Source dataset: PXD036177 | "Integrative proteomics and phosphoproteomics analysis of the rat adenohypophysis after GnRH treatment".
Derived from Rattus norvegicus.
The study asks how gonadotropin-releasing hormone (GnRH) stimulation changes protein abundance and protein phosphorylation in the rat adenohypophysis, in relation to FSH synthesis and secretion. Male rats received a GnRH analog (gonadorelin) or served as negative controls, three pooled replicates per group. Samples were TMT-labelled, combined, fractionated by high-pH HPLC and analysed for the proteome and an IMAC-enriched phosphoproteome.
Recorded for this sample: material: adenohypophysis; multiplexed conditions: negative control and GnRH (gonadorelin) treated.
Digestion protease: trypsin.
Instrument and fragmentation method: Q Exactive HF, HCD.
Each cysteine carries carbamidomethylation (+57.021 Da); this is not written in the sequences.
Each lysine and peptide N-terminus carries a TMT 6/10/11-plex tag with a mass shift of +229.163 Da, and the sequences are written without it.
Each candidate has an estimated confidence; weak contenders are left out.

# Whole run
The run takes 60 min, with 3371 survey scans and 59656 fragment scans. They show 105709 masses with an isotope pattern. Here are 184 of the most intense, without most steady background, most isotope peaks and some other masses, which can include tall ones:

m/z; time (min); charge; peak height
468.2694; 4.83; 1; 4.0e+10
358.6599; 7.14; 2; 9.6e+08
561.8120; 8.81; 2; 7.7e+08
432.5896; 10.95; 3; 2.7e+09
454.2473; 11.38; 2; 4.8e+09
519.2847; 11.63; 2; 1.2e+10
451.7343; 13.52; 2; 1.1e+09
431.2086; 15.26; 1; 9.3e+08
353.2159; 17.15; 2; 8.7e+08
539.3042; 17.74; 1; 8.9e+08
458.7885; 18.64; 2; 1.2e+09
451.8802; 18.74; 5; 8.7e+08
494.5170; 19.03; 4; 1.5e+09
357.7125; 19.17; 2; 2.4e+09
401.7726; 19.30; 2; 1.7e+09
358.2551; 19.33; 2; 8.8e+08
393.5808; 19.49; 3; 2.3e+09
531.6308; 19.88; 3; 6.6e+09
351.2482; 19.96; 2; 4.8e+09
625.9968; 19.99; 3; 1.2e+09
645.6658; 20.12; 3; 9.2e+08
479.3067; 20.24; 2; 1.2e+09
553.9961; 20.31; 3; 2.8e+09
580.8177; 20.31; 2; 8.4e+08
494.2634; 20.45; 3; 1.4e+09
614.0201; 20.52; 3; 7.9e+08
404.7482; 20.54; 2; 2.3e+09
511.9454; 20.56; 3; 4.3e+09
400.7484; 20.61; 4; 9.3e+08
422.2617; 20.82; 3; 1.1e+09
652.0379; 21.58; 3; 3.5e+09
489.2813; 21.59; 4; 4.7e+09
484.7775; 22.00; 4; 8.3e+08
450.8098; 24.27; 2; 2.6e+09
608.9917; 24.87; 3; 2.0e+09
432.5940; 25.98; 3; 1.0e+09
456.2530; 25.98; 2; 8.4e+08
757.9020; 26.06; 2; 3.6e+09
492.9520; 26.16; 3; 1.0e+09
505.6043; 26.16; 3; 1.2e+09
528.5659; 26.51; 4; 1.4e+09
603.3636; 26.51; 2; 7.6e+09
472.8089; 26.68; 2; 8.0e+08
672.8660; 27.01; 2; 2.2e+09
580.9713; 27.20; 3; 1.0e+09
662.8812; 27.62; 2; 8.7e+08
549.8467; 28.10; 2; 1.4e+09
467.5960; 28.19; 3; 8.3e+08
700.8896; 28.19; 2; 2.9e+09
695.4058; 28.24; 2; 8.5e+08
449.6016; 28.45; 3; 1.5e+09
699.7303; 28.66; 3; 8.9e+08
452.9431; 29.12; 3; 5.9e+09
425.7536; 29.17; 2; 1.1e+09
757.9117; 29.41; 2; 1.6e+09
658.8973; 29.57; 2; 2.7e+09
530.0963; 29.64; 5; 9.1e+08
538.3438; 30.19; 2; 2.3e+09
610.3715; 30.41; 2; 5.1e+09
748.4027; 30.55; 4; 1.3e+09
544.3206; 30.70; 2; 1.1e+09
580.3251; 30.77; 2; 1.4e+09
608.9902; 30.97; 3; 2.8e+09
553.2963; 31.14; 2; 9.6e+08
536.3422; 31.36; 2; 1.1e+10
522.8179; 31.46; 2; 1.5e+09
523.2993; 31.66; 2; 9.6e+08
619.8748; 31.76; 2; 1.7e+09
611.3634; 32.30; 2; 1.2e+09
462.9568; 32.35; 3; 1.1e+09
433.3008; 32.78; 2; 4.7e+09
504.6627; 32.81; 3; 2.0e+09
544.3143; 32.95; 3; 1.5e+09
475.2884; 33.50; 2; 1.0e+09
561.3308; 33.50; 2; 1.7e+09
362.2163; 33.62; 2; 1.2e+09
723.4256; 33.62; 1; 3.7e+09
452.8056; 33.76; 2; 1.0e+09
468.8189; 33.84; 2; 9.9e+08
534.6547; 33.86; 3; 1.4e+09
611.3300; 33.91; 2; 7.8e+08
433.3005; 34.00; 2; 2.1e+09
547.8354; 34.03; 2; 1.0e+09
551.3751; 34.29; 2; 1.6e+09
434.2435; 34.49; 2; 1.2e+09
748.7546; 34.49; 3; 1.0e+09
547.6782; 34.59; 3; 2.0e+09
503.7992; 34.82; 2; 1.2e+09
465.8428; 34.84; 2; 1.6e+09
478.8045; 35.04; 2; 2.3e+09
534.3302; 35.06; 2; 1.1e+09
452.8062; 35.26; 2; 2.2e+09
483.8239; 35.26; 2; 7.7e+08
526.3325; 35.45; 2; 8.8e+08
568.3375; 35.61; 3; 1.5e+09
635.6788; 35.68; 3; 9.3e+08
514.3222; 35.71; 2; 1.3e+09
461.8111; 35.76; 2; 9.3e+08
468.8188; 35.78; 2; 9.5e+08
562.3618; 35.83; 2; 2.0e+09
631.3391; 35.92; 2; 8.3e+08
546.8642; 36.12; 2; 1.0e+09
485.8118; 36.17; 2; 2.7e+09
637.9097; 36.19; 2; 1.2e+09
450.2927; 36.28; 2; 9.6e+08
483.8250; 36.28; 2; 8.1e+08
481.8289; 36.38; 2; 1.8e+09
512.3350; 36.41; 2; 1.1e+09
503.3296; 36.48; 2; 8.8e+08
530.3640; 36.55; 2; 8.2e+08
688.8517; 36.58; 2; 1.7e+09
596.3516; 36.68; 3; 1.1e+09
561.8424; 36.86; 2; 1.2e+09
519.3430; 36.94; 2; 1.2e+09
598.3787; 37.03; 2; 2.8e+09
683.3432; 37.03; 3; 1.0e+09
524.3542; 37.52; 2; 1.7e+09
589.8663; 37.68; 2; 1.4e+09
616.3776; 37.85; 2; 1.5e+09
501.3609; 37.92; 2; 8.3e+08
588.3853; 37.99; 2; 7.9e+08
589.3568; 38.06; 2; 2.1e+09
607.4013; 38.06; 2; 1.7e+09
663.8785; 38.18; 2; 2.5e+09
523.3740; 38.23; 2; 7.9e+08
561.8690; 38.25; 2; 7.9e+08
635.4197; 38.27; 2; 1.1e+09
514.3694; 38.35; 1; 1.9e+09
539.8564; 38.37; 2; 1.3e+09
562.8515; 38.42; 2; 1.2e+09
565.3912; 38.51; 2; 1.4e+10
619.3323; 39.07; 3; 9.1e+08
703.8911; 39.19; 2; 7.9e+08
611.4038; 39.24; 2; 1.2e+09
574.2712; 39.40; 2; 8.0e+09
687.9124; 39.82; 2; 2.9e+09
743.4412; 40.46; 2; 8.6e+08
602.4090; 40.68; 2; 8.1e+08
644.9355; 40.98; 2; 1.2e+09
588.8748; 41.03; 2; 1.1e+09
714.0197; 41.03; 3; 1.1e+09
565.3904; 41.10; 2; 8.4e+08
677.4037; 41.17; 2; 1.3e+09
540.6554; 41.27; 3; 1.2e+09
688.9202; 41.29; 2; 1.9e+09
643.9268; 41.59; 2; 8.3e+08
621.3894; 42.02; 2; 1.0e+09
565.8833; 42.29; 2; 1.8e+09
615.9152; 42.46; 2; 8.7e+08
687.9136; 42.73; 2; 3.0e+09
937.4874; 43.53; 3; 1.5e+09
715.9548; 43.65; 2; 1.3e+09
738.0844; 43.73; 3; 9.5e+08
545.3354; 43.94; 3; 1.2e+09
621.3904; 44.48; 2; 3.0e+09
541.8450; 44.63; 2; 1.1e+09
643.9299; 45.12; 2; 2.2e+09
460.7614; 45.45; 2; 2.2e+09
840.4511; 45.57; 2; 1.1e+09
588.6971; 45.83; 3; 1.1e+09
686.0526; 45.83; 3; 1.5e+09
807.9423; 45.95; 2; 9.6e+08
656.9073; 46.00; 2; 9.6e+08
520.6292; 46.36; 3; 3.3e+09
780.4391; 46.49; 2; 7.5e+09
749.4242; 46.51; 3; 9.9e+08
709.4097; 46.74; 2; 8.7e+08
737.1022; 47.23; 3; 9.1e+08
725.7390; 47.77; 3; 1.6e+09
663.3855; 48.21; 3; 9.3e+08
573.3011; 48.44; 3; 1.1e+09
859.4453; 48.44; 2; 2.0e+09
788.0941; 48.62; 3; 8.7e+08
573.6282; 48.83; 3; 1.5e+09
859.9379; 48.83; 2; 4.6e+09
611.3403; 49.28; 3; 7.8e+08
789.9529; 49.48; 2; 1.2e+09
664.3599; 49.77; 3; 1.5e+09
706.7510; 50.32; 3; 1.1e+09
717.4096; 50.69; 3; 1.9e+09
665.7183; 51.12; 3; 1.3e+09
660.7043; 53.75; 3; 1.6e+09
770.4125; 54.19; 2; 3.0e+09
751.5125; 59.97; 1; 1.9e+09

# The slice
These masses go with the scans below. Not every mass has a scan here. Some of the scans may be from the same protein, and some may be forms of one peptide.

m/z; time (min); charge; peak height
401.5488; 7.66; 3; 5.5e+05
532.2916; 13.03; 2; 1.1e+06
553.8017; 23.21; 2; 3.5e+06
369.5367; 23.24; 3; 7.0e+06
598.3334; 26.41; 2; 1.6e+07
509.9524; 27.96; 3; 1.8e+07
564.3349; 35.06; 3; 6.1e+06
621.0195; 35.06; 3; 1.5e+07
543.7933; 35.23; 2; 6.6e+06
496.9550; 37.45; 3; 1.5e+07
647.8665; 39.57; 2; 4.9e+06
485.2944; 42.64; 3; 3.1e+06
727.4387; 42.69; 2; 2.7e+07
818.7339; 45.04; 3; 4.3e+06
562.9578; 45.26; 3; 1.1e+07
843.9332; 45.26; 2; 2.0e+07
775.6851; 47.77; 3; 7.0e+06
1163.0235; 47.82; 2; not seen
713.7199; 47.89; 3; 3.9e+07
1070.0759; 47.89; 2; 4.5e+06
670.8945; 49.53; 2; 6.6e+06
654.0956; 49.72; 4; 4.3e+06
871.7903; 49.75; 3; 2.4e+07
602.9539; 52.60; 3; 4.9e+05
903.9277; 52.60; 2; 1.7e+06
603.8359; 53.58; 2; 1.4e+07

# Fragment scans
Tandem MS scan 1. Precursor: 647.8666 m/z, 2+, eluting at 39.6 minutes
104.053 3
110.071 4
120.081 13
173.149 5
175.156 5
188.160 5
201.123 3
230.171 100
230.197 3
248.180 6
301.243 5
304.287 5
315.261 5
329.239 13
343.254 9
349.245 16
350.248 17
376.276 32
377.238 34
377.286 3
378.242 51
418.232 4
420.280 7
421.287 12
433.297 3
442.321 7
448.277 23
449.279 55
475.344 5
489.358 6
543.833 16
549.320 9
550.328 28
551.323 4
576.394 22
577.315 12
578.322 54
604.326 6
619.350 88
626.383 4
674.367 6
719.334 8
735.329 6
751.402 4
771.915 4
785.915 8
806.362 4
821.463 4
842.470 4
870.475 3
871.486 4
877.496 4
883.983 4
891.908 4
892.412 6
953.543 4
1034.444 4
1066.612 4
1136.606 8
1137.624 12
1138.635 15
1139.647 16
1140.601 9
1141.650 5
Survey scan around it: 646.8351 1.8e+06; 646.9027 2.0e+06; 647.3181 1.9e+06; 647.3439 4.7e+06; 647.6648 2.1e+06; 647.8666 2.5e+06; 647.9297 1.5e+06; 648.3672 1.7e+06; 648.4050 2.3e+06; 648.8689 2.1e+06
Labelled peaks: 104.05 imm(M), 230.17 tag ion, 376.28 y1+, 418.23 b2+, 489.36 y2+, 576.39 y3+, 719.33 b4+, 806.36 b5+, 877.50 y5+
Sequences that fit:
  GMWDSIK, probability 90%

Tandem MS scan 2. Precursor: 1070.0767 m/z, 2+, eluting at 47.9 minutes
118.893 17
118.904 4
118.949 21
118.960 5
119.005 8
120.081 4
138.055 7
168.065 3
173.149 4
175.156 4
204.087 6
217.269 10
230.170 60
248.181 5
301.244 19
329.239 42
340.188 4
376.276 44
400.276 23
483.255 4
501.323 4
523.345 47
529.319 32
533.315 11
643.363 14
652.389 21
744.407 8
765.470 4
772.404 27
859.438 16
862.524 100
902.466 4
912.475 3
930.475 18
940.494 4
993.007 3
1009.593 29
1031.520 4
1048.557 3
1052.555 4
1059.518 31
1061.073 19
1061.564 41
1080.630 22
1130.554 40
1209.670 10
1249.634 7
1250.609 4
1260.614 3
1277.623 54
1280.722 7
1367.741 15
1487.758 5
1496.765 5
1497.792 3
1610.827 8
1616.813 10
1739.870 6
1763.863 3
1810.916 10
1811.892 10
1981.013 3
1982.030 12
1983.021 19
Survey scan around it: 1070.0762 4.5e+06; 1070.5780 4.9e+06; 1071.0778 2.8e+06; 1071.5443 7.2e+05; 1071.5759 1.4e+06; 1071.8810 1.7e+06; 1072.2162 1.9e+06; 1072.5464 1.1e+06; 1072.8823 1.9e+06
Labelled peaks: 120.08 imm(F), 230.17 tag ion, 301.24 a1+, 329.24 b1+, 340.19 internal-PLE, 376.28 y1+, 400.28 b2+, 501.32 a3+, 523.35 y2+, 529.32 b3+, 643.36 b4+, 652.39 y3+, 744.41 a5+, 765.47 y4+, 772.40 b5+, 859.44 b6+, 862.52 y5+, 930.48 b7+, 1009.59 y6+, 1031.52 a8+, 1059.52 b8+, 1061.07 parent-H2O++, 1061.56 parent-NH3++, 1080.63 y7+, 1130.55 b9+, 1209.67 y8+, 1249.63 a10+, 1277.62 b10+, 1280.72 y9+, 1367.74 y10+, 1487.76 b12+, 1610.83 y12+, 1616.81 b13+, 1739.87 y13+, 1763.86 b14+, 1810.92 y14+
Sequences that fit:
  VAENESAEAFPLEFK, probability 99%

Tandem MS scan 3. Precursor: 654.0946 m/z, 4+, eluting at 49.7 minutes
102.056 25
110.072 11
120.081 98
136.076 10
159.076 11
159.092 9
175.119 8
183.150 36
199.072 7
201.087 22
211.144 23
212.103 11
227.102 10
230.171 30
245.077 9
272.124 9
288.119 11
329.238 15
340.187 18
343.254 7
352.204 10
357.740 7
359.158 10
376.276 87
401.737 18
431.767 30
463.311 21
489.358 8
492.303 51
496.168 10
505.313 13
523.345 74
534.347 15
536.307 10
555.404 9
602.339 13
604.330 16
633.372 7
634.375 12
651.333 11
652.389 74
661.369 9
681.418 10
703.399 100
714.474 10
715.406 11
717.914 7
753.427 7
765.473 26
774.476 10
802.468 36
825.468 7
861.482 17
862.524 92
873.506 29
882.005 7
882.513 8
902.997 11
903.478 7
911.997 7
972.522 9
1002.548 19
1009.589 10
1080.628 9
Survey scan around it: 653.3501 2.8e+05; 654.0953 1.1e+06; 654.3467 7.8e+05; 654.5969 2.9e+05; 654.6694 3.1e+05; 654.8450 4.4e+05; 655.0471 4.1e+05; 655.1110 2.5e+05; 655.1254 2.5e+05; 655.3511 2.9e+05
Compared with scan 2, the neutral mass is about 474.21 Da heavier. Recurring here: that scan's b1+, y1+, y2+, y3+, y4+, y5+, y6+ and y7+.
Labelled peaks: 102.06 imm(E), 120.08 imm(F), 136.08 imm(Y), 159.08 internal-SA, 183.15 internal-PL-CO, 201.09 internal-AE, 211.14 internal-PL, 212.10 internal-PN, 230.17 tag ion, 245.08 internal-EN[Deamidated], 272.12 internal-AEA, 288.12 internal-ESA, 329.24 b1+, 340.19 internal-PLE, 359.16 internal-SAEA, 376.28 y1+, 431.77 y5++, 492.30 b2+, 523.35 y2+, 634.38 y3-H2O+, 652.39 y3+, 703.40 b4+, 765.47 y4+, 774.48 a5+, 802.47 b5+, 862.52 y5+, 873.51 b6+, 1002.55 b7+, 1009.59 y6+, 1080.63 y7+
Sequences that fit:
  VYPNVAEN[Deamidated]ESAEAFPLEFK, probability 85%

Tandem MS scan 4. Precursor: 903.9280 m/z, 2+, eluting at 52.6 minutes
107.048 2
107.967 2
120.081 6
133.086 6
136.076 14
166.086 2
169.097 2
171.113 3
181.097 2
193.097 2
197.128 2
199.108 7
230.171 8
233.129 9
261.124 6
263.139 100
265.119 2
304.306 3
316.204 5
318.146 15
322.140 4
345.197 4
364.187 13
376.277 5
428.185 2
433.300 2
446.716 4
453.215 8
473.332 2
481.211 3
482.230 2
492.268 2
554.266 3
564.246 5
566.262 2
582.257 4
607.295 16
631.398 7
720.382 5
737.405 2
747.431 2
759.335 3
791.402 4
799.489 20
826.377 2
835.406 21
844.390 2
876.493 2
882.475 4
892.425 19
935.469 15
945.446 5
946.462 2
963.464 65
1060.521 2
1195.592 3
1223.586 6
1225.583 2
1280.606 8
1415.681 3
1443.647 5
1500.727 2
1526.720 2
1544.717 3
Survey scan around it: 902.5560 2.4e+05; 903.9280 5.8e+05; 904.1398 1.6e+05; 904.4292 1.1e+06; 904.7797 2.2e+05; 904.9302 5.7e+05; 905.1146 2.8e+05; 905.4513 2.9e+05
Labelled peaks: 120.08 imm(F), 136.08 imm(Y), 166.09 y1+, 169.10 internal-AP, 171.11 internal-TP-CO, 181.10 internal-TP-H2O, 199.11 internal-TP, 230.17 tag ion, 233.13 internal-PY-CO, 261.12 internal-PY, 263.14 y2+, 265.12 internal-YT, 318.15 internal-PYG, 322.14 internal-GYT, 345.20 b1+, 364.19 y3+, 481.21 internal-PYGY, 492.27 b2+, 566.26 y5-H2O+, 582.26 internal-PYGYT, 607.30 b3+, 720.38 b4+, 826.38 y7-H2O+, 835.41 b5+, 844.39 y7+, 892.43 b6+, 935.47 a7+, 945.45 b7-H2O+, 963.46 b7+, 1060.52 b8+, 1195.59 a9+, 1223.59 b9+, 1280.61 b10+, 1415.68 a11+, 1443.65 b11+, 1526.72 b12-H2O+, 1544.72 b12+
Sequences that fit:
  DFDLDGAPYGYTPF, probability 99%

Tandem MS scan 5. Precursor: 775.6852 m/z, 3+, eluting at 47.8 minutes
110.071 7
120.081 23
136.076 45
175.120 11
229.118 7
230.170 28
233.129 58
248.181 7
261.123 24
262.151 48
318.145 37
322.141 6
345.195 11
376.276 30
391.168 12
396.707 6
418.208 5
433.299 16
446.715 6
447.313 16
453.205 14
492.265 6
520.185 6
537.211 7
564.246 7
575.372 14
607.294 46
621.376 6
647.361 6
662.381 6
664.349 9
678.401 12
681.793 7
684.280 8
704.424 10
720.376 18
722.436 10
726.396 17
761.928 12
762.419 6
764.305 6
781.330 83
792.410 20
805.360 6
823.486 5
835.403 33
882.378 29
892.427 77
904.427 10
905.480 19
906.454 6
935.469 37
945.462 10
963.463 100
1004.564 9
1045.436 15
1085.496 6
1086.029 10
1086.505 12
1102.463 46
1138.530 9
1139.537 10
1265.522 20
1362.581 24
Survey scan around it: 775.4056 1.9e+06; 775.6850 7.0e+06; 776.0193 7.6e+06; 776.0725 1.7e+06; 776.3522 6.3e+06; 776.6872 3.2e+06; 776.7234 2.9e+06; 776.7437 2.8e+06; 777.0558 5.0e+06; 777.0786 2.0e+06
Against scan 4, this peptide measures about 518.19 Da heavier. Recurring here: scan 4's b1+, b2+, b3+, b4+, b5+, b6+ and b7+. Moved by the same mass: scan 4's y1+ to 684.28 (y5+ here), y2+ to 781.33 (y6+ here), y3+ to 882.38 (y7+ here), y7+ to 1362.58 (y11+ here).
Labelled peaks: 120.08 imm(F), 136.08 imm(Y), 175.12 y1+, 229.12 internal-DL, 230.17 tag ion, 233.13 internal-PY-CO, 261.12 internal-PY, 262.15 y2+, 318.15 internal-PYG, 322.14 internal-GYT, 345.20 b1+, 391.17 y6++, 492.27 b2+, 520.19 y4-NH3+, 537.21 y4+, 607.29 b3+, 681.79 y11++, 684.28 y5+, 720.38 b4+, 764.31 y6-NH3+, 781.33 y6+, 835.40 b5+, 882.38 y7+, 892.43 b6+, 935.47 a7+, 963.46 b7+, 1045.44 y8+, 1102.46 y9+, 1265.52 y10+, 1362.58 y11+
Sequences that fit:
  DFDLDGAPYGYTPFCDSR, probability 99%

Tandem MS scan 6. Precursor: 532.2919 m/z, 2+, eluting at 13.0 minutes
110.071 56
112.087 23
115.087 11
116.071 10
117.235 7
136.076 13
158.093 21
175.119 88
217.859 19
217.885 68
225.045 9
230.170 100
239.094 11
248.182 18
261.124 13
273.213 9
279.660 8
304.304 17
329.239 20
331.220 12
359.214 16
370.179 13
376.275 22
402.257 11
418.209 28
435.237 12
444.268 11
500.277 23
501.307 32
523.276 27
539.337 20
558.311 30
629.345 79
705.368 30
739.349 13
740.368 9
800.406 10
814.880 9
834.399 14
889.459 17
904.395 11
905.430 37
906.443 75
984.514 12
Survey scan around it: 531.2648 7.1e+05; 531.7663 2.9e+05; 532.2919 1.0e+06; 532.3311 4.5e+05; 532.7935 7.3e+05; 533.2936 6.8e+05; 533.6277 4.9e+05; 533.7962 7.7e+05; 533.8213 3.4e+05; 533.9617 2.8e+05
Labelled peaks: none made
Sequences that fit: unassigned

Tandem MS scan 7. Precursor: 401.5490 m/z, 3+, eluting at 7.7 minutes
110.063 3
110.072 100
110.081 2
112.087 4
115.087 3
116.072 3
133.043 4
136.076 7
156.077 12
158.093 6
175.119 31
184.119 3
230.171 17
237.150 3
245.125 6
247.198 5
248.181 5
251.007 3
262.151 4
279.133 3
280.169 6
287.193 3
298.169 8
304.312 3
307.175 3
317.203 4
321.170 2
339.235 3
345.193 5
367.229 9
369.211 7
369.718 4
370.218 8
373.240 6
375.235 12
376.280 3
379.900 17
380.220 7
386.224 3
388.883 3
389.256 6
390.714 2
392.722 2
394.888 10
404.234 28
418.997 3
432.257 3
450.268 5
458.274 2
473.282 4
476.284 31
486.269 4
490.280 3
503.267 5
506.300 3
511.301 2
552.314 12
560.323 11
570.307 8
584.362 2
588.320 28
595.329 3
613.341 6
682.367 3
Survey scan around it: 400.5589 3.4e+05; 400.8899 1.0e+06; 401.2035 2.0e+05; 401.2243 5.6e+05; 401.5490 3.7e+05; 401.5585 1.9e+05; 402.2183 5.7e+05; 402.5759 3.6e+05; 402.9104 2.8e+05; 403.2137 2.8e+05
Labelled peaks: 110.07 imm(H), 112.09 imm(R-NH3), 136.08 imm(Y), 158.09 y1-NH3+, 175.12 y1+, 184.12 b1++, 230.17 tag ion, 339.24 a1+, 345.19 y5++, 367.23 b1+, 389.26 y3+, 450.27 b2-CH4SO+, 486.27 a2+, 552.31 y4+
Sequences that fit:
  HM[Oxidation]HYLTR, probability 98%

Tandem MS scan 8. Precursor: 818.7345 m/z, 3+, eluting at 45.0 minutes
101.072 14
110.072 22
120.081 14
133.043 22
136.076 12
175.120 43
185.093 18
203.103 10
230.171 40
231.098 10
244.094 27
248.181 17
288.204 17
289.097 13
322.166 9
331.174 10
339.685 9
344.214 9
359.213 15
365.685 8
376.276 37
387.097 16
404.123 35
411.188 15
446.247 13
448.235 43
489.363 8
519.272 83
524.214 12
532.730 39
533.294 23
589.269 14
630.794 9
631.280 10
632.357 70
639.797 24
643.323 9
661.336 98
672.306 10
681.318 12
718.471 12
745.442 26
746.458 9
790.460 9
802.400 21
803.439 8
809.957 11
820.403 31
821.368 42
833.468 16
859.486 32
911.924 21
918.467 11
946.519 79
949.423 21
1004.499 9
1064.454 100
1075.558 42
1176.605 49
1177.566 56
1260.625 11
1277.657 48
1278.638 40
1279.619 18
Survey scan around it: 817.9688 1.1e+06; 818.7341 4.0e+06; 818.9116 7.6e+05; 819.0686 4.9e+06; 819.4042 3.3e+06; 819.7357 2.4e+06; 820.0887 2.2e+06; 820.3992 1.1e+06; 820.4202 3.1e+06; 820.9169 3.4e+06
Labelled peaks: 101.07 imm(Q), 133.04 imm(C(cam)), 175.12 y1+, 185.09 internal-TT-H2O, 203.10 internal-TT, 230.17 tag ion, 231.10 internal-TE, 244.09 internal-QD, 288.20 y2+, 289.10 internal-QC, 359.21 b1+, 404.12 internal-CQD, 446.25 b2+, 448.24 y3+, 519.27 y4+, 632.36 y5+, 643.32 b4-H2O+, 661.34 b4+, 745.44 y6+, 821.37 b5+, 859.49 y7+, 946.52 y8+, 949.42 b6+, 1064.45 b7+, 1075.56 y9+, 1176.61 y10+, 1260.63 y11-NH3+, 1277.66 y11+
Sequences that fit:
  ESSQCQDLTTESNLLACIR, probability 99%

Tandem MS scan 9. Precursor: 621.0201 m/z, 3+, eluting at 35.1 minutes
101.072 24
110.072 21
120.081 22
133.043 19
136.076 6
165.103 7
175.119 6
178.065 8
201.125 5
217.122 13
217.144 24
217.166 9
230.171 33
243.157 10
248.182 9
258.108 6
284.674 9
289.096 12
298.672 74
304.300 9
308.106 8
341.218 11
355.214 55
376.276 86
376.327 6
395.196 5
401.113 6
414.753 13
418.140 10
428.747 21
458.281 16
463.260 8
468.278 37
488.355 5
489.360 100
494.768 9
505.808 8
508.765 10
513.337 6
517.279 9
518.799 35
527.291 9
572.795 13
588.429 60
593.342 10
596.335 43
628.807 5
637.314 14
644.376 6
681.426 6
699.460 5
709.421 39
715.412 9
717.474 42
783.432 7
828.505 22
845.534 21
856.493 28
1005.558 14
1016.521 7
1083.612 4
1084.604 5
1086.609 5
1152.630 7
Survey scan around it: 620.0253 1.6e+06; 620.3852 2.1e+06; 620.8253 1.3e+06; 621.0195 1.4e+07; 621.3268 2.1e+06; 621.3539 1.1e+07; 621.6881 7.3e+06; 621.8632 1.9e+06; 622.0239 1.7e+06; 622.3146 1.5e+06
Labelled peaks: 101.07 imm(Q), 110.07 imm(H), 120.08 imm(F), 133.04 imm(C(cam)), 230.17 tag ion, 258.11 internal-QE, 289.10 internal-CQ, 298.67 b3++, 308.11 internal-FC, 355.21 b4++, 376.28 y1+, 414.75 y5-NH3++, 418.14 internal-CQE, 428.75 b5++, 468.28 b2+, 489.36 y2+, 494.77 y6-NH3++, 508.77 b6++, 572.80 b7++, 588.43 y3+, 596.34 b3+, 628.81 b8-NH3++, 637.31 b8++, 681.43 a4+, 699.46 y4-H2O+, 709.42 b4+, 717.47 y4+, 828.51 y5-NH3+, 845.53 y5+, 856.49 b5+, 1005.56 y6+, 1016.52 b6+, 1152.63 y7+
Sequences that fit:
  THQLFCQEVLK, probability 99%

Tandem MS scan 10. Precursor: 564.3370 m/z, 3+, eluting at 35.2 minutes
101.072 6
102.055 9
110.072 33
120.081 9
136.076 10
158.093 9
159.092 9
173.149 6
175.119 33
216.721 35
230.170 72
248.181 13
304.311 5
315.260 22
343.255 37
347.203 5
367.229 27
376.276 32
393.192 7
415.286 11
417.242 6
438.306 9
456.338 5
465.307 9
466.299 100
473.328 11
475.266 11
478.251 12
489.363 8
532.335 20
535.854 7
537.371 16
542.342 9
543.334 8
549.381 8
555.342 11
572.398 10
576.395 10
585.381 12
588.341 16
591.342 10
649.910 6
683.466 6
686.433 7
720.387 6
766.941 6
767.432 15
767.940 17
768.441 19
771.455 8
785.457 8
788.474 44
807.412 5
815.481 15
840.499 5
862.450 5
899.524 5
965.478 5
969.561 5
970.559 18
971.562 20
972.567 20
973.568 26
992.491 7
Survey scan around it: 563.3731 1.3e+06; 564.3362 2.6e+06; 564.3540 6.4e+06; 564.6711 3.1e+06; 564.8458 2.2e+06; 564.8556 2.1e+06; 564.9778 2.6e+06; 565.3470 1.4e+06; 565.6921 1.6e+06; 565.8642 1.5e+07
Labelled peaks: 101.07 imm(Q), 102.06 imm(E), 158.09 y1-NH3+, 175.12 y1+, 230.17 tag ion, 393.19 y3+, 415.29 b3++, 535.85 b5++, 585.38 b6++, 649.91 b7++, 862.45 y7+
Sequences that fit:
  KLELQVESMR, probability 90%
Another precursor seems to contribute: TM[Oxidation]LESAGGLIQTAR, charge 3, m/z 564.98; its peaks: 347.20 y3+, 475.27 y4+, 591.34 b3+, 720.39 b4+, 807.41 b5+, 815.48 y8+, 992.49 b8+

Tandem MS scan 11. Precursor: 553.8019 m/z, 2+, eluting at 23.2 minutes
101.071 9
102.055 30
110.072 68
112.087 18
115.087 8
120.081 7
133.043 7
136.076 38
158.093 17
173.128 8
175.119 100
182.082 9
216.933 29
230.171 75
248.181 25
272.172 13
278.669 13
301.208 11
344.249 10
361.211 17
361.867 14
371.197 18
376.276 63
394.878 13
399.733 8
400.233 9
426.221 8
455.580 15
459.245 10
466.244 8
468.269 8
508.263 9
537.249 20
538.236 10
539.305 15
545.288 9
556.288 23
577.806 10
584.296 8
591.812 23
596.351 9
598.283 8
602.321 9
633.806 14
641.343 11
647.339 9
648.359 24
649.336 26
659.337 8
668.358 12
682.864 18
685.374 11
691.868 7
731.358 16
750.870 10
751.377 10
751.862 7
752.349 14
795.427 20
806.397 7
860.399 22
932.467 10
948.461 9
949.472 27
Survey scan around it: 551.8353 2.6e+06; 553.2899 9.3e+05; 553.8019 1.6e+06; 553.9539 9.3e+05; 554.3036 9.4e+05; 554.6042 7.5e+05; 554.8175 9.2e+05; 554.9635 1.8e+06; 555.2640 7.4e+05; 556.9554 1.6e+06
Labelled peaks: 102.06 imm(E), 110.07 imm(H), 112.09 imm(R-NH3), 120.08 imm(F), 158.09 y1-NH3+, 175.12 y1+, 230.17 tag ion, 301.21 b1+, 459.25 y3+, 545.29 parent-NH3++, 648.36 b4+, 659.34 y5+, 795.43 b5+, 806.40 y6+
Sequences that fit:
  AFAEFHR, probability 98%

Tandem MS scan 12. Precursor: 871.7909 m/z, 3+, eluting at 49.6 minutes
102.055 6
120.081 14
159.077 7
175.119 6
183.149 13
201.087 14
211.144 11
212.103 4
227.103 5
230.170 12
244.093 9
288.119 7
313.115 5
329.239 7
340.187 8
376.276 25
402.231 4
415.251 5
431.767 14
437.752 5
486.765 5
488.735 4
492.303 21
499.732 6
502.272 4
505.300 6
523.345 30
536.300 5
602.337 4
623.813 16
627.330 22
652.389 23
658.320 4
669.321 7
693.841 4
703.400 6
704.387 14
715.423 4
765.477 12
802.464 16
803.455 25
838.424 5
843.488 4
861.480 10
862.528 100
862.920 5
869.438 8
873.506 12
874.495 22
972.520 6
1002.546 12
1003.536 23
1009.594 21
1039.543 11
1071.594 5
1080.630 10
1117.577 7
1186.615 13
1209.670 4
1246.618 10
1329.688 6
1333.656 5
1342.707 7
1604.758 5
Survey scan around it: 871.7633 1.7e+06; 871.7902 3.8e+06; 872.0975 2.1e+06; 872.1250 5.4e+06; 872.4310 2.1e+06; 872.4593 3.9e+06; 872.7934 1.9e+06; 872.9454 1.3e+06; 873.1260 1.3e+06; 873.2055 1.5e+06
The same neutral mass as scan 3, in a different charge state and at about the same time. A modification may sit on another residue here, which would move the fragments between the two sites. The peaks in common include scan 3's y1+, y2+, y3+, y4+, y5+, y5++, y6+ and y7+.
Labelled peaks: 102.06 imm(E), 120.08 imm(F), 159.08 internal-SA, 183.15 internal-PL-CO, 201.09 internal-AE, 211.14 internal-PL, 230.17 tag ion, 244.09 internal-EN, 288.12 internal-ESA, 329.24 b1+, 340.19 internal-PLE, 376.28 y1+, 431.77 y5++, 492.30 b2+, 505.30 y6++, 523.35 y2+, 652.39 y3+, 704.39 b4+, 765.48 y4+, 803.46 b5+, 862.53 y5+, 874.50 b6+, 1003.54 b7+, 1009.59 y6+, 1080.63 y7+, 1117.58 b8+, 1209.67 y8+, 1246.62 b9+, 1333.66 b10+, 1604.76 b13+
Sequences that fit:
  VYPN[Deamidated]VAENESAEAFPLEFK, probability 95%

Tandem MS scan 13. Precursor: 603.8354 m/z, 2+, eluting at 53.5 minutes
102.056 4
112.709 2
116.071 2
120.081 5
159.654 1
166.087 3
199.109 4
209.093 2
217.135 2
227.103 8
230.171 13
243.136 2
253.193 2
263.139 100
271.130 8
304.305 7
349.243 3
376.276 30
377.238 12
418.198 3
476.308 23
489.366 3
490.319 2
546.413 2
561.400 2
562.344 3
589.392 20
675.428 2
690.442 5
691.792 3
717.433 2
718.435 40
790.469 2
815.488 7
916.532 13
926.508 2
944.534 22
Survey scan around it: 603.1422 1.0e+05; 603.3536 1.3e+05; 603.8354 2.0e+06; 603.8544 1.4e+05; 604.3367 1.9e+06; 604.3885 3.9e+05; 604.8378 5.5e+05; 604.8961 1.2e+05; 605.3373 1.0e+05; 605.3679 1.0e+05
Labelled peaks: 102.06 imm(E), 120.08 imm(F), 166.09 y1+, 199.11 internal-EP-CO, 209.09 internal-EP-H2O, 227.10 internal-EP, 230.17 tag ion, 243.14 internal-LE, 263.14 y2+, 349.24 a1+, 377.24 b1+, 476.31 b2+, 561.40 a3+, 589.39 b3+, 690.44 a4+, 718.44 b4+, 815.49 b5+, 916.53 a6+, 944.53 b6+
Sequences that fit:
  FVLEPEPF, probability 99%

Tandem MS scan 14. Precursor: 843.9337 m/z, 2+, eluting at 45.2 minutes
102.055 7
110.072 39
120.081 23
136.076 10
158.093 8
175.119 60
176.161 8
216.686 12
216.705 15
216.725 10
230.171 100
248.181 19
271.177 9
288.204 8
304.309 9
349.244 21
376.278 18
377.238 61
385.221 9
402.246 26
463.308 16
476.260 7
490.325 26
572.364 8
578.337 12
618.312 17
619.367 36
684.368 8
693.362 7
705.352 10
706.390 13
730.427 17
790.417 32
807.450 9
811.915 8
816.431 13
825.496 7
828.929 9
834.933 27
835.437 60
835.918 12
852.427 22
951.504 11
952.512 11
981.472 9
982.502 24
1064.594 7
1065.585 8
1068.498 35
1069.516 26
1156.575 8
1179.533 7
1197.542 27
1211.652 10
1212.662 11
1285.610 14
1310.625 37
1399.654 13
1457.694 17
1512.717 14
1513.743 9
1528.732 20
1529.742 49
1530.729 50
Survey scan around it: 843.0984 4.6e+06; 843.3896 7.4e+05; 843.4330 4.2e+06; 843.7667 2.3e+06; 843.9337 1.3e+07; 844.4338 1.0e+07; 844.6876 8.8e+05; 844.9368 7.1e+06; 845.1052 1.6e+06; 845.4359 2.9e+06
Labelled peaks: 102.06 imm(E), 120.08 imm(F), 158.09 y1-NH3+, 175.12 y1+, 230.17 tag ion, 271.18 y2-NH3+, 288.20 y2+, 349.24 a1+, 377.24 b1+, 385.22 y3-NH3+, 402.25 y3+, 490.33 b2+, 618.31 y5+, 619.37 b3+, 705.35 y6+, 706.39 b4+, 807.45 a5+, 834.93 parent-H2O++, 835.44 b5+, 852.43 y7+, 981.47 y8+, 982.50 b6+, 1068.50 y9+, 1156.58 b8+, 1179.53 y10-H2O+, 1197.54 y10+, 1285.61 b9+, 1310.63 y11+, 1399.65 b10+, 1512.72 b11+
Sequences that fit:
  FLESEFSSENLR, probability 99%

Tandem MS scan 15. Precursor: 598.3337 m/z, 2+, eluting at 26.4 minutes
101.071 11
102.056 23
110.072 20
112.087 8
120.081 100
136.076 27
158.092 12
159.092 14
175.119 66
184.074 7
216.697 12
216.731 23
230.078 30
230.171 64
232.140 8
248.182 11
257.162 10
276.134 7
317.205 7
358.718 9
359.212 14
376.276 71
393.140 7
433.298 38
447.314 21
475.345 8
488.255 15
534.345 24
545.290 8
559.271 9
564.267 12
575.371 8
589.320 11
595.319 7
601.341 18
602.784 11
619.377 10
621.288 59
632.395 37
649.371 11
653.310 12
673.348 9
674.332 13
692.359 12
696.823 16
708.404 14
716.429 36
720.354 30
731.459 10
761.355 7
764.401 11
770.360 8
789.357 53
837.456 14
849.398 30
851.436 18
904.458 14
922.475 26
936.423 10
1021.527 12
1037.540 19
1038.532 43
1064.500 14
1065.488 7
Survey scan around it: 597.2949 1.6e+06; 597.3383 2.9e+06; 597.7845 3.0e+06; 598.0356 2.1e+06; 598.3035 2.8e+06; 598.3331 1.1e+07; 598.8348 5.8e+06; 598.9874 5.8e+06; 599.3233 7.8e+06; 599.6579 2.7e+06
Labelled peaks: 102.06 imm(E), 112.09 imm(R-NH3), 136.08 imm(Y), 158.09 y1-NH3+, 175.12 y1+, 230.17 tag ion, 257.16 y2-NH3+, 359.21 b1+, 488.26 b2+, 589.32 parent-H2O++, 595.32 y5+, 601.34 b3+, 708.40 y6+, 764.40 b4+, 837.46 y7+, 851.44 b5+, 904.46 b6-H2O+, 922.48 b6+, 1021.53 b7+
Sequences that fit:
  EEIYSAVR, probability 99%

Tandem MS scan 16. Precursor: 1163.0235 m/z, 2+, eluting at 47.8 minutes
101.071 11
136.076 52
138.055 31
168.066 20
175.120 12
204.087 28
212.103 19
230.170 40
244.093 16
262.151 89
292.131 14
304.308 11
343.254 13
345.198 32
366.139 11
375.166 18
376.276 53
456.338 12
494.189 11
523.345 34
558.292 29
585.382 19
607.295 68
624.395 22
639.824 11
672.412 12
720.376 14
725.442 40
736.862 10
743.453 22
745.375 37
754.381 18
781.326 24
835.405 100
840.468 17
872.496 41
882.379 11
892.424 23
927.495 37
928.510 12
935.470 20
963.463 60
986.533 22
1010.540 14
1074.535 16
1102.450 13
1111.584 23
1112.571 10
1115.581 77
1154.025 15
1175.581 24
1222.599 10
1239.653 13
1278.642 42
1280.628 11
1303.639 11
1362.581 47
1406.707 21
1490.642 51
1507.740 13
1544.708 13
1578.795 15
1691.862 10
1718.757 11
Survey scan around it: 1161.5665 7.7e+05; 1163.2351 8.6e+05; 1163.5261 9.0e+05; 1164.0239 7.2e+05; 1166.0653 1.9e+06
Same neutral mass as scan 5, in a different charge state and at about the same time. Shared peaks include that scan's b6+, b7+, y1+, y2+, y6+, y7+, y9+ and y11+.
Labelled peaks: 136.08 imm(Y), 175.12 y1+, 230.17 tag ion, 244.09 internal-DGA, 262.15 y2+, 345.20 b1+, 607.30 b3+, 720.38 b4+, 781.33 y6+, 835.41 b5+, 882.38 y7+, 892.42 b6+, 935.47 a7+, 963.46 b7+, 1102.45 y9+, 1154.03 parent-H2O++, 1362.58 y11+, 1490.64 y13+, 1544.71 b12+, 1718.76 y15+
Sequences that fit:
  DFDLDGAPYGYTPFCDSR, probability 99%

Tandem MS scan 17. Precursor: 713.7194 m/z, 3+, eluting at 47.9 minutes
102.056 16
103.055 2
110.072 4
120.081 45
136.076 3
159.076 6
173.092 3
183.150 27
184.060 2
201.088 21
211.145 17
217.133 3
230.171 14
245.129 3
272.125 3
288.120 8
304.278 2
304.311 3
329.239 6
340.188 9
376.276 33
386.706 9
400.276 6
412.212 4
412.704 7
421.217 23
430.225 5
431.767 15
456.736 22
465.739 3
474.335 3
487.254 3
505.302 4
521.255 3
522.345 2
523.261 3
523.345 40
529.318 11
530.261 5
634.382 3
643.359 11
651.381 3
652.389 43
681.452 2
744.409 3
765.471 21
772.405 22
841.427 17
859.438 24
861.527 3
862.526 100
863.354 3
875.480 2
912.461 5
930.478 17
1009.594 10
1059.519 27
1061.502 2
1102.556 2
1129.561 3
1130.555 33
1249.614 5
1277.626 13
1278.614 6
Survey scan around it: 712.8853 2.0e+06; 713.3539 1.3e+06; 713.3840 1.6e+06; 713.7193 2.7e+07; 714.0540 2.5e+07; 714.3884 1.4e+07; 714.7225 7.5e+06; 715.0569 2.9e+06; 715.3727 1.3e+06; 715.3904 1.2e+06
The same neutral mass as scan 2, at another charge and at about the same time. Shared peaks include scan 2's b9+, b10+, y1+, y2+, y3+, y4+, y5+ and y6+.
Labelled peaks: 102.06 imm(E), 120.08 imm(F), 159.08 internal-SA, 173.09 internal-AE-CO, 183.15 internal-PL-CO, 201.09 internal-AE, 211.15 internal-PL, 217.13 internal-FP-CO, 230.17 tag ion, 245.13 internal-FP, 272.13 internal-AEA, 288.12 internal-ESA, 329.24 b1+, 340.19 internal-PLE, 376.28 y1+, 400.28 b2+, 431.77 y5++, 487.25 internal-FPLE, 505.30 y6++, 523.35 y2+, 529.32 b3+, 634.38 y3-H2O+, 643.36 b4+, 652.39 y3+, 744.41 a5+, 765.47 y4+, 772.41 b5+, 841.43 b6-H2O+, 859.44 b6+, 862.53 y5+, 912.46 b7-H2O+, 930.48 b7+, 1009.59 y6+, 1059.52 b8+, 1102.56 a9+, 1130.56 b9+, 1277.63 b10+
Sequences that fit:
  VAENESAEAFPLEFK, probability 99%

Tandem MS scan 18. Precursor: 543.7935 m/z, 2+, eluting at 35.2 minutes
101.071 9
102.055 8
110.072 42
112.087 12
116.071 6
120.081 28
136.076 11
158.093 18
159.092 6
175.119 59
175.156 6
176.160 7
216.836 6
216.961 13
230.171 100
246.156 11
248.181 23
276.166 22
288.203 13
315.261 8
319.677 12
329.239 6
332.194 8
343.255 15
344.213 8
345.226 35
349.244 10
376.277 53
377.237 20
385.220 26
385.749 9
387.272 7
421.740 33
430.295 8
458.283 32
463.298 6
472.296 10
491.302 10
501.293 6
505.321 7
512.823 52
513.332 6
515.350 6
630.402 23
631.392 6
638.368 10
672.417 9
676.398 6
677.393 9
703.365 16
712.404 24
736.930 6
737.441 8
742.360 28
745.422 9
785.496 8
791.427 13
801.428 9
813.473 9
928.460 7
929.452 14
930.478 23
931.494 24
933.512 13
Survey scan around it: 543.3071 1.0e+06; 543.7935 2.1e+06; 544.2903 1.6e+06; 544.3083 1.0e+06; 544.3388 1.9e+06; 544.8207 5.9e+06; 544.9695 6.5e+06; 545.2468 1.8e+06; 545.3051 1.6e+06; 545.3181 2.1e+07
Labelled peaks: 112.09 imm(R-NH3), 120.08 imm(F), 136.08 imm(Y), 158.09 y1-NH3+, 175.12 y1+, 230.17 tag ion, 345.23 y3+, 742.36 b4+
Sequences that fit:
  YSFDLGR, probability 75%

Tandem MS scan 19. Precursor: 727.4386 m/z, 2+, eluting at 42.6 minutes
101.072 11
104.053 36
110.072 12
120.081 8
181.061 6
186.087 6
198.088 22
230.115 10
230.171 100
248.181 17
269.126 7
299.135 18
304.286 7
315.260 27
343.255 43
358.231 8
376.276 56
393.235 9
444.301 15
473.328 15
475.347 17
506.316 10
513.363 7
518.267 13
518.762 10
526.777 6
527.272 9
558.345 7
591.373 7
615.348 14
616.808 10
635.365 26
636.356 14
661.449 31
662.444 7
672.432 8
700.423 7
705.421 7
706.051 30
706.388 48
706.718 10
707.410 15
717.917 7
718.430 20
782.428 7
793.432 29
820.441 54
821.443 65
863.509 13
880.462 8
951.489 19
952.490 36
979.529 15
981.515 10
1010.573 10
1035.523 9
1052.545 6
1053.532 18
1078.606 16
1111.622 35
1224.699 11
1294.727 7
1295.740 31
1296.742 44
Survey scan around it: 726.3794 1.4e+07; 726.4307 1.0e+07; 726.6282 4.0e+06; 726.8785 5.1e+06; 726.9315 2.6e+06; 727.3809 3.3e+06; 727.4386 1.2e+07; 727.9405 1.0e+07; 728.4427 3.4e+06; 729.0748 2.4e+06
Labelled peaks: 120.08 imm(F), 230.17 tag ion, 315.26 a1+, 343.26 b1+, 376.28 y1+, 444.30 b2+, 475.35 y2+, 591.37 b3+, 661.45 y4+, 718.43 parent-H2O++, 793.43 b5+, 863.51 y6+, 880.46 b6+, 979.53 b7+, 1010.57 y7+, 1078.61 b8+, 1111.62 y8+
Sequences that fit:
  ITFSDSVVK, probability 99%

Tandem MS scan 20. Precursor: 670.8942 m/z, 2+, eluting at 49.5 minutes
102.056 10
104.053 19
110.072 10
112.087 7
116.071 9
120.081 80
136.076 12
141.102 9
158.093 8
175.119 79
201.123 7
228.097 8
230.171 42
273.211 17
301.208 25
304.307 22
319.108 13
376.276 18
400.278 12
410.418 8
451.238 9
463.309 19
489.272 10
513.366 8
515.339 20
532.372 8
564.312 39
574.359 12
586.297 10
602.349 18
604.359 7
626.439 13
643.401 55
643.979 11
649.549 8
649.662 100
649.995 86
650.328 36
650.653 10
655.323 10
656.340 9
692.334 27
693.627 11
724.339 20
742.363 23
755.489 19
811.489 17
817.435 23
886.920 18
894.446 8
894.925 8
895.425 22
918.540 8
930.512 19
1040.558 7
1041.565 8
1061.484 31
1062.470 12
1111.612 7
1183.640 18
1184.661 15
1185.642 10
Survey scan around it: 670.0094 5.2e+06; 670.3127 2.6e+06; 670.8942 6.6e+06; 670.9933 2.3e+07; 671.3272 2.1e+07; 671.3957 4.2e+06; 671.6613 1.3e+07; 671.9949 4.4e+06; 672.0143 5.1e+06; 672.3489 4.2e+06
Labelled peaks: 102.06 imm(E), 112.09 imm(R-NH3), 120.08 imm(F), 136.08 imm(Y), 158.09 y1-NH3+, 175.12 y1+, 230.17 tag ion, 273.21 a1+, 301.21 b1+, 400.28 b2+, 513.37 b3+, 586.30 y4+, 626.44 b4+, 755.49 b5+, 918.54 b6+, 1040.56 y8+, 1041.57 y8+ iso1
Sequences that fit:
  AVILEYFTR, probability 99%

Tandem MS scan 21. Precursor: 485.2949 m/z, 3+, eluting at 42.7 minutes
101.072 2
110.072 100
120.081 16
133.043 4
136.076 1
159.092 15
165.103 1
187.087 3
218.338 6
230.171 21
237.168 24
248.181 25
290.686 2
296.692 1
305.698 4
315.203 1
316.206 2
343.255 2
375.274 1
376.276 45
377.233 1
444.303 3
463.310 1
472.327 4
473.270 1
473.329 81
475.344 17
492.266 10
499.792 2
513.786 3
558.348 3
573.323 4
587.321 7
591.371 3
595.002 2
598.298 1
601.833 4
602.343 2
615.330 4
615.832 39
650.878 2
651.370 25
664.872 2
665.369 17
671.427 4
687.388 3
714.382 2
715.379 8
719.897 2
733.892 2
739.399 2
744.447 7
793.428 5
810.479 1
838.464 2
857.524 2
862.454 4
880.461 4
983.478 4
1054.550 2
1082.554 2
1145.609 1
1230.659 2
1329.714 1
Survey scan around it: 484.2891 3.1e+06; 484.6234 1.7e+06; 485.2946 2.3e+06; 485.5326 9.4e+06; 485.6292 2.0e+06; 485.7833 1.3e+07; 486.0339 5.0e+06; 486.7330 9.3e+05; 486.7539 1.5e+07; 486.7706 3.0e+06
Same neutral mass as scan 19, in a different charge state and at about the same time. Recurring here: that scan's b1+, b2+, b3+, b5+, b6+, y1+ and y2+.
Labelled peaks: 120.08 imm(F), 230.17 tag ion, 343.26 b1+, 376.28 y1+, 444.30 b2+, 475.34 y2+, 591.37 b3+, 793.43 b5+, 862.45 b6-H2O+, 880.46 b6+
Sequences that fit:
  ITFSDSVVK, probability 99%

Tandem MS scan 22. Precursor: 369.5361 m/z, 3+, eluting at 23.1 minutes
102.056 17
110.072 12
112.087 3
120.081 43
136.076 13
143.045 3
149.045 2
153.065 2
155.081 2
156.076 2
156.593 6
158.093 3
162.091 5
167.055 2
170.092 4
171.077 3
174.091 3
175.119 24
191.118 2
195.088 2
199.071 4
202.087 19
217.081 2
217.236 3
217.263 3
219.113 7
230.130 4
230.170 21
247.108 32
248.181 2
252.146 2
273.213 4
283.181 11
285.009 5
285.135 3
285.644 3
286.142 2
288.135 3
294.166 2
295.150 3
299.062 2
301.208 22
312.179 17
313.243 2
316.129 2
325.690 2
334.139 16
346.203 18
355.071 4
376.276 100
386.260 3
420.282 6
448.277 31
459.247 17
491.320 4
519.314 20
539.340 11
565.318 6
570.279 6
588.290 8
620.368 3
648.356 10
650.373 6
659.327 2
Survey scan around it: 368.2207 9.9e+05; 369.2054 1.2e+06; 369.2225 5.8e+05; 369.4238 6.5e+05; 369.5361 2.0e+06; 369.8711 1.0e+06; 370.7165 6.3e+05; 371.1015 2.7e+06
Same neutral mass as scan 11, at another charge and at about the same time. Recurring here: that scan's b1+, b4+, y1+, y3+ and y5+.
Labelled peaks: 102.06 imm(E), 110.07 imm(H), 112.09 imm(R-NH3), 120.08 imm(F), 156.59 y2++, 158.09 y1-NH3+, 175.12 y1+, 191.12 internal-FA-CO, 219.11 internal-FA, 230.13 y3++, 230.17 tag ion, 273.21 a1+, 285.14 internal-FH, 285.64 y4-H2O++, 294.17 y2-H2O+, 295.15 y2-NH3+, 301.21 b1+, 312.18 y2+, 420.28 a2+, 448.28 b2+, 459.25 y3+, 491.32 a3+, 519.31 b3+, 570.28 y4-H2O+, 588.29 y4+, 648.36 b4+, 659.33 y5+
Sequences that fit:
  AFAEFHR, probability 99%

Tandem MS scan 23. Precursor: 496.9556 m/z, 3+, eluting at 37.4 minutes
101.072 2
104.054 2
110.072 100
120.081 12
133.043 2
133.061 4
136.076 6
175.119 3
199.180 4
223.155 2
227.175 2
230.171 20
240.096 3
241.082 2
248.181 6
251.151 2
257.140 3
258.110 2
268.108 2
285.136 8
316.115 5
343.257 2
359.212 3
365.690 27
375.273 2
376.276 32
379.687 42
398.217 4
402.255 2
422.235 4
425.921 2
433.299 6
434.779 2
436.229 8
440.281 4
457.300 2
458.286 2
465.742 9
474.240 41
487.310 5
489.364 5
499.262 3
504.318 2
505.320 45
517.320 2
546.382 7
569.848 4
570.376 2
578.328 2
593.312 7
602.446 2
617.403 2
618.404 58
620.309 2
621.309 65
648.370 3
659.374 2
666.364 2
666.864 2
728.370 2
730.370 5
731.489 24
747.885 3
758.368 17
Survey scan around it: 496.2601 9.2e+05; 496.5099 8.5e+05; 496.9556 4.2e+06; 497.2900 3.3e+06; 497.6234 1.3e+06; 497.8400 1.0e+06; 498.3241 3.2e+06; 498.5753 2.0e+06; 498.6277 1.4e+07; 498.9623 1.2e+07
Labelled peaks: 110.07 imm(H), 120.08 imm(F), 199.18 internal-LL-CO, 223.16 internal-HL-CO, 227.18 internal-LL, 230.17 tag ion, 251.15 internal-HL, 257.14 internal-FH-CO, 285.14 internal-FH, 359.21 b1+, 376.28 y1+, 379.69 b4++, 398.22 internal-FHL, 434.78 y5++, 436.23 b5++, 474.24 b2+, 487.31 y2-H2O+, 505.32 y2+, 593.31 a3+, 618.40 y3+, 621.31 b3+, 730.37 a4+, 731.49 y4+, 758.37 b4+
Sequences that fit:
  EDFHLLEK, probability 99%

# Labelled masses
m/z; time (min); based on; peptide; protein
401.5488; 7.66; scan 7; HM[Oxidation]HYLTR; UDP-glucose glycoprotein glucosyltransferase 2 (A0A8I6AAP2)
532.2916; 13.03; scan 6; not assigned; -
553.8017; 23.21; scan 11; AFAEFHR; UDP-glucose glycoprotein glucosyltransferase 2 (A0A8I6AAP2)
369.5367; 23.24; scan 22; AFAEFHR; UDP-glucose glycoprotein glucosyltransferase 2 (A0A8I6AAP2)
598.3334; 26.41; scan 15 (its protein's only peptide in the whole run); EEIYSAVR; Hsd17b11 (rests on one peptide)
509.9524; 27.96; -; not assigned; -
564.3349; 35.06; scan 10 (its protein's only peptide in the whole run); KLELQVESMR; Optn (rests on one peptide)
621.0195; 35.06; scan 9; THQLFCQEVLK; UDP-glucose glycoprotein glucosyltransferase 2 (A0A8I6AAP2)
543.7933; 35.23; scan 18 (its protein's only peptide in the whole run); YSFDLGR (uncertain); Olfm3, if the peptide is right (rests on one peptide)
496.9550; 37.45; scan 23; EDFHLLEK; UDP-glucose glycoprotein glucosyltransferase 2 (A0A8I6AAP2)
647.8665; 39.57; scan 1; GMWDSIK; UDP-glucose glycoprotein glucosyltransferase 2 (A0A8I6AAP2)
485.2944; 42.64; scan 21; ITFSDSVVK; UDP-glucose glycoprotein glucosyltransferase 2 (A0A8I6AAP2)
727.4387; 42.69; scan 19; ITFSDSVVK; UDP-glucose glycoprotein glucosyltransferase 2 (A0A8I6AAP2)
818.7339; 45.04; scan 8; ESSQCQDLTTESNLLACIR; Pomc
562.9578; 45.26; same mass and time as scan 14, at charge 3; FLESEFSSENLR; Rgs7
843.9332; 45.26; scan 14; FLESEFSSENLR; Rgs7
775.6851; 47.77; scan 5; DFDLDGAPYGYTPFCDSR; UDP-glucose glycoprotein glucosyltransferase 2 (A0A8I6AAP2)
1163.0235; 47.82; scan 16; DFDLDGAPYGYTPFCDSR; UDP-glucose glycoprotein glucosyltransferase 2 (A0A8I6AAP2)
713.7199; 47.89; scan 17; VAENESAEAFPLEFK; Pomc
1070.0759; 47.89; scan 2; VAENESAEAFPLEFK; Pomc
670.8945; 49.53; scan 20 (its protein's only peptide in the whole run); AVILEYFTR; Pop4 (rests on one peptide)
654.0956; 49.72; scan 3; VYPNVAEN[Deamidated]ESAEAFPLEFK; Pomc
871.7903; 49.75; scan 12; VYPN[Deamidated]VAENESAEAFPLEFK; Pomc
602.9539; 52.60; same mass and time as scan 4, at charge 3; DFDLDGAPYGYTPF; UDP-glucose glycoprotein glucosyltransferase 2 (A0A8I6AAP2)
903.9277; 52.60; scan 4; DFDLDGAPYGYTPF; UDP-glucose glycoprotein glucosyltransferase 2 (A0A8I6AAP2)
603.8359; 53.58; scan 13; FVLEPEPF; UDP-glucose glycoprotein glucosyltransferase 2 (A0A8I6AAP2)

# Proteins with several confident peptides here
- Scans 1, 4, 5, 7, 9, 11, 13, 16, 19, 21, 22 and 23: 9 peptides of UDP-glucose glycoprotein glucosyltransferase 2 (ENSRNOG00000063112, A0A8I6AAP2). These scans cover residues 194-200, 733-739, 861-871, 896-912, 1023-1030, 1213-1219 and 1352-1369 of its 1519 residues.
- Scans 2, 3, 8, 12 and 17: 3 peptides of Pro-opiomelanocortin (Pomc, P01194). These scans cover residues 30-48 and 145-163 of its 235 residues.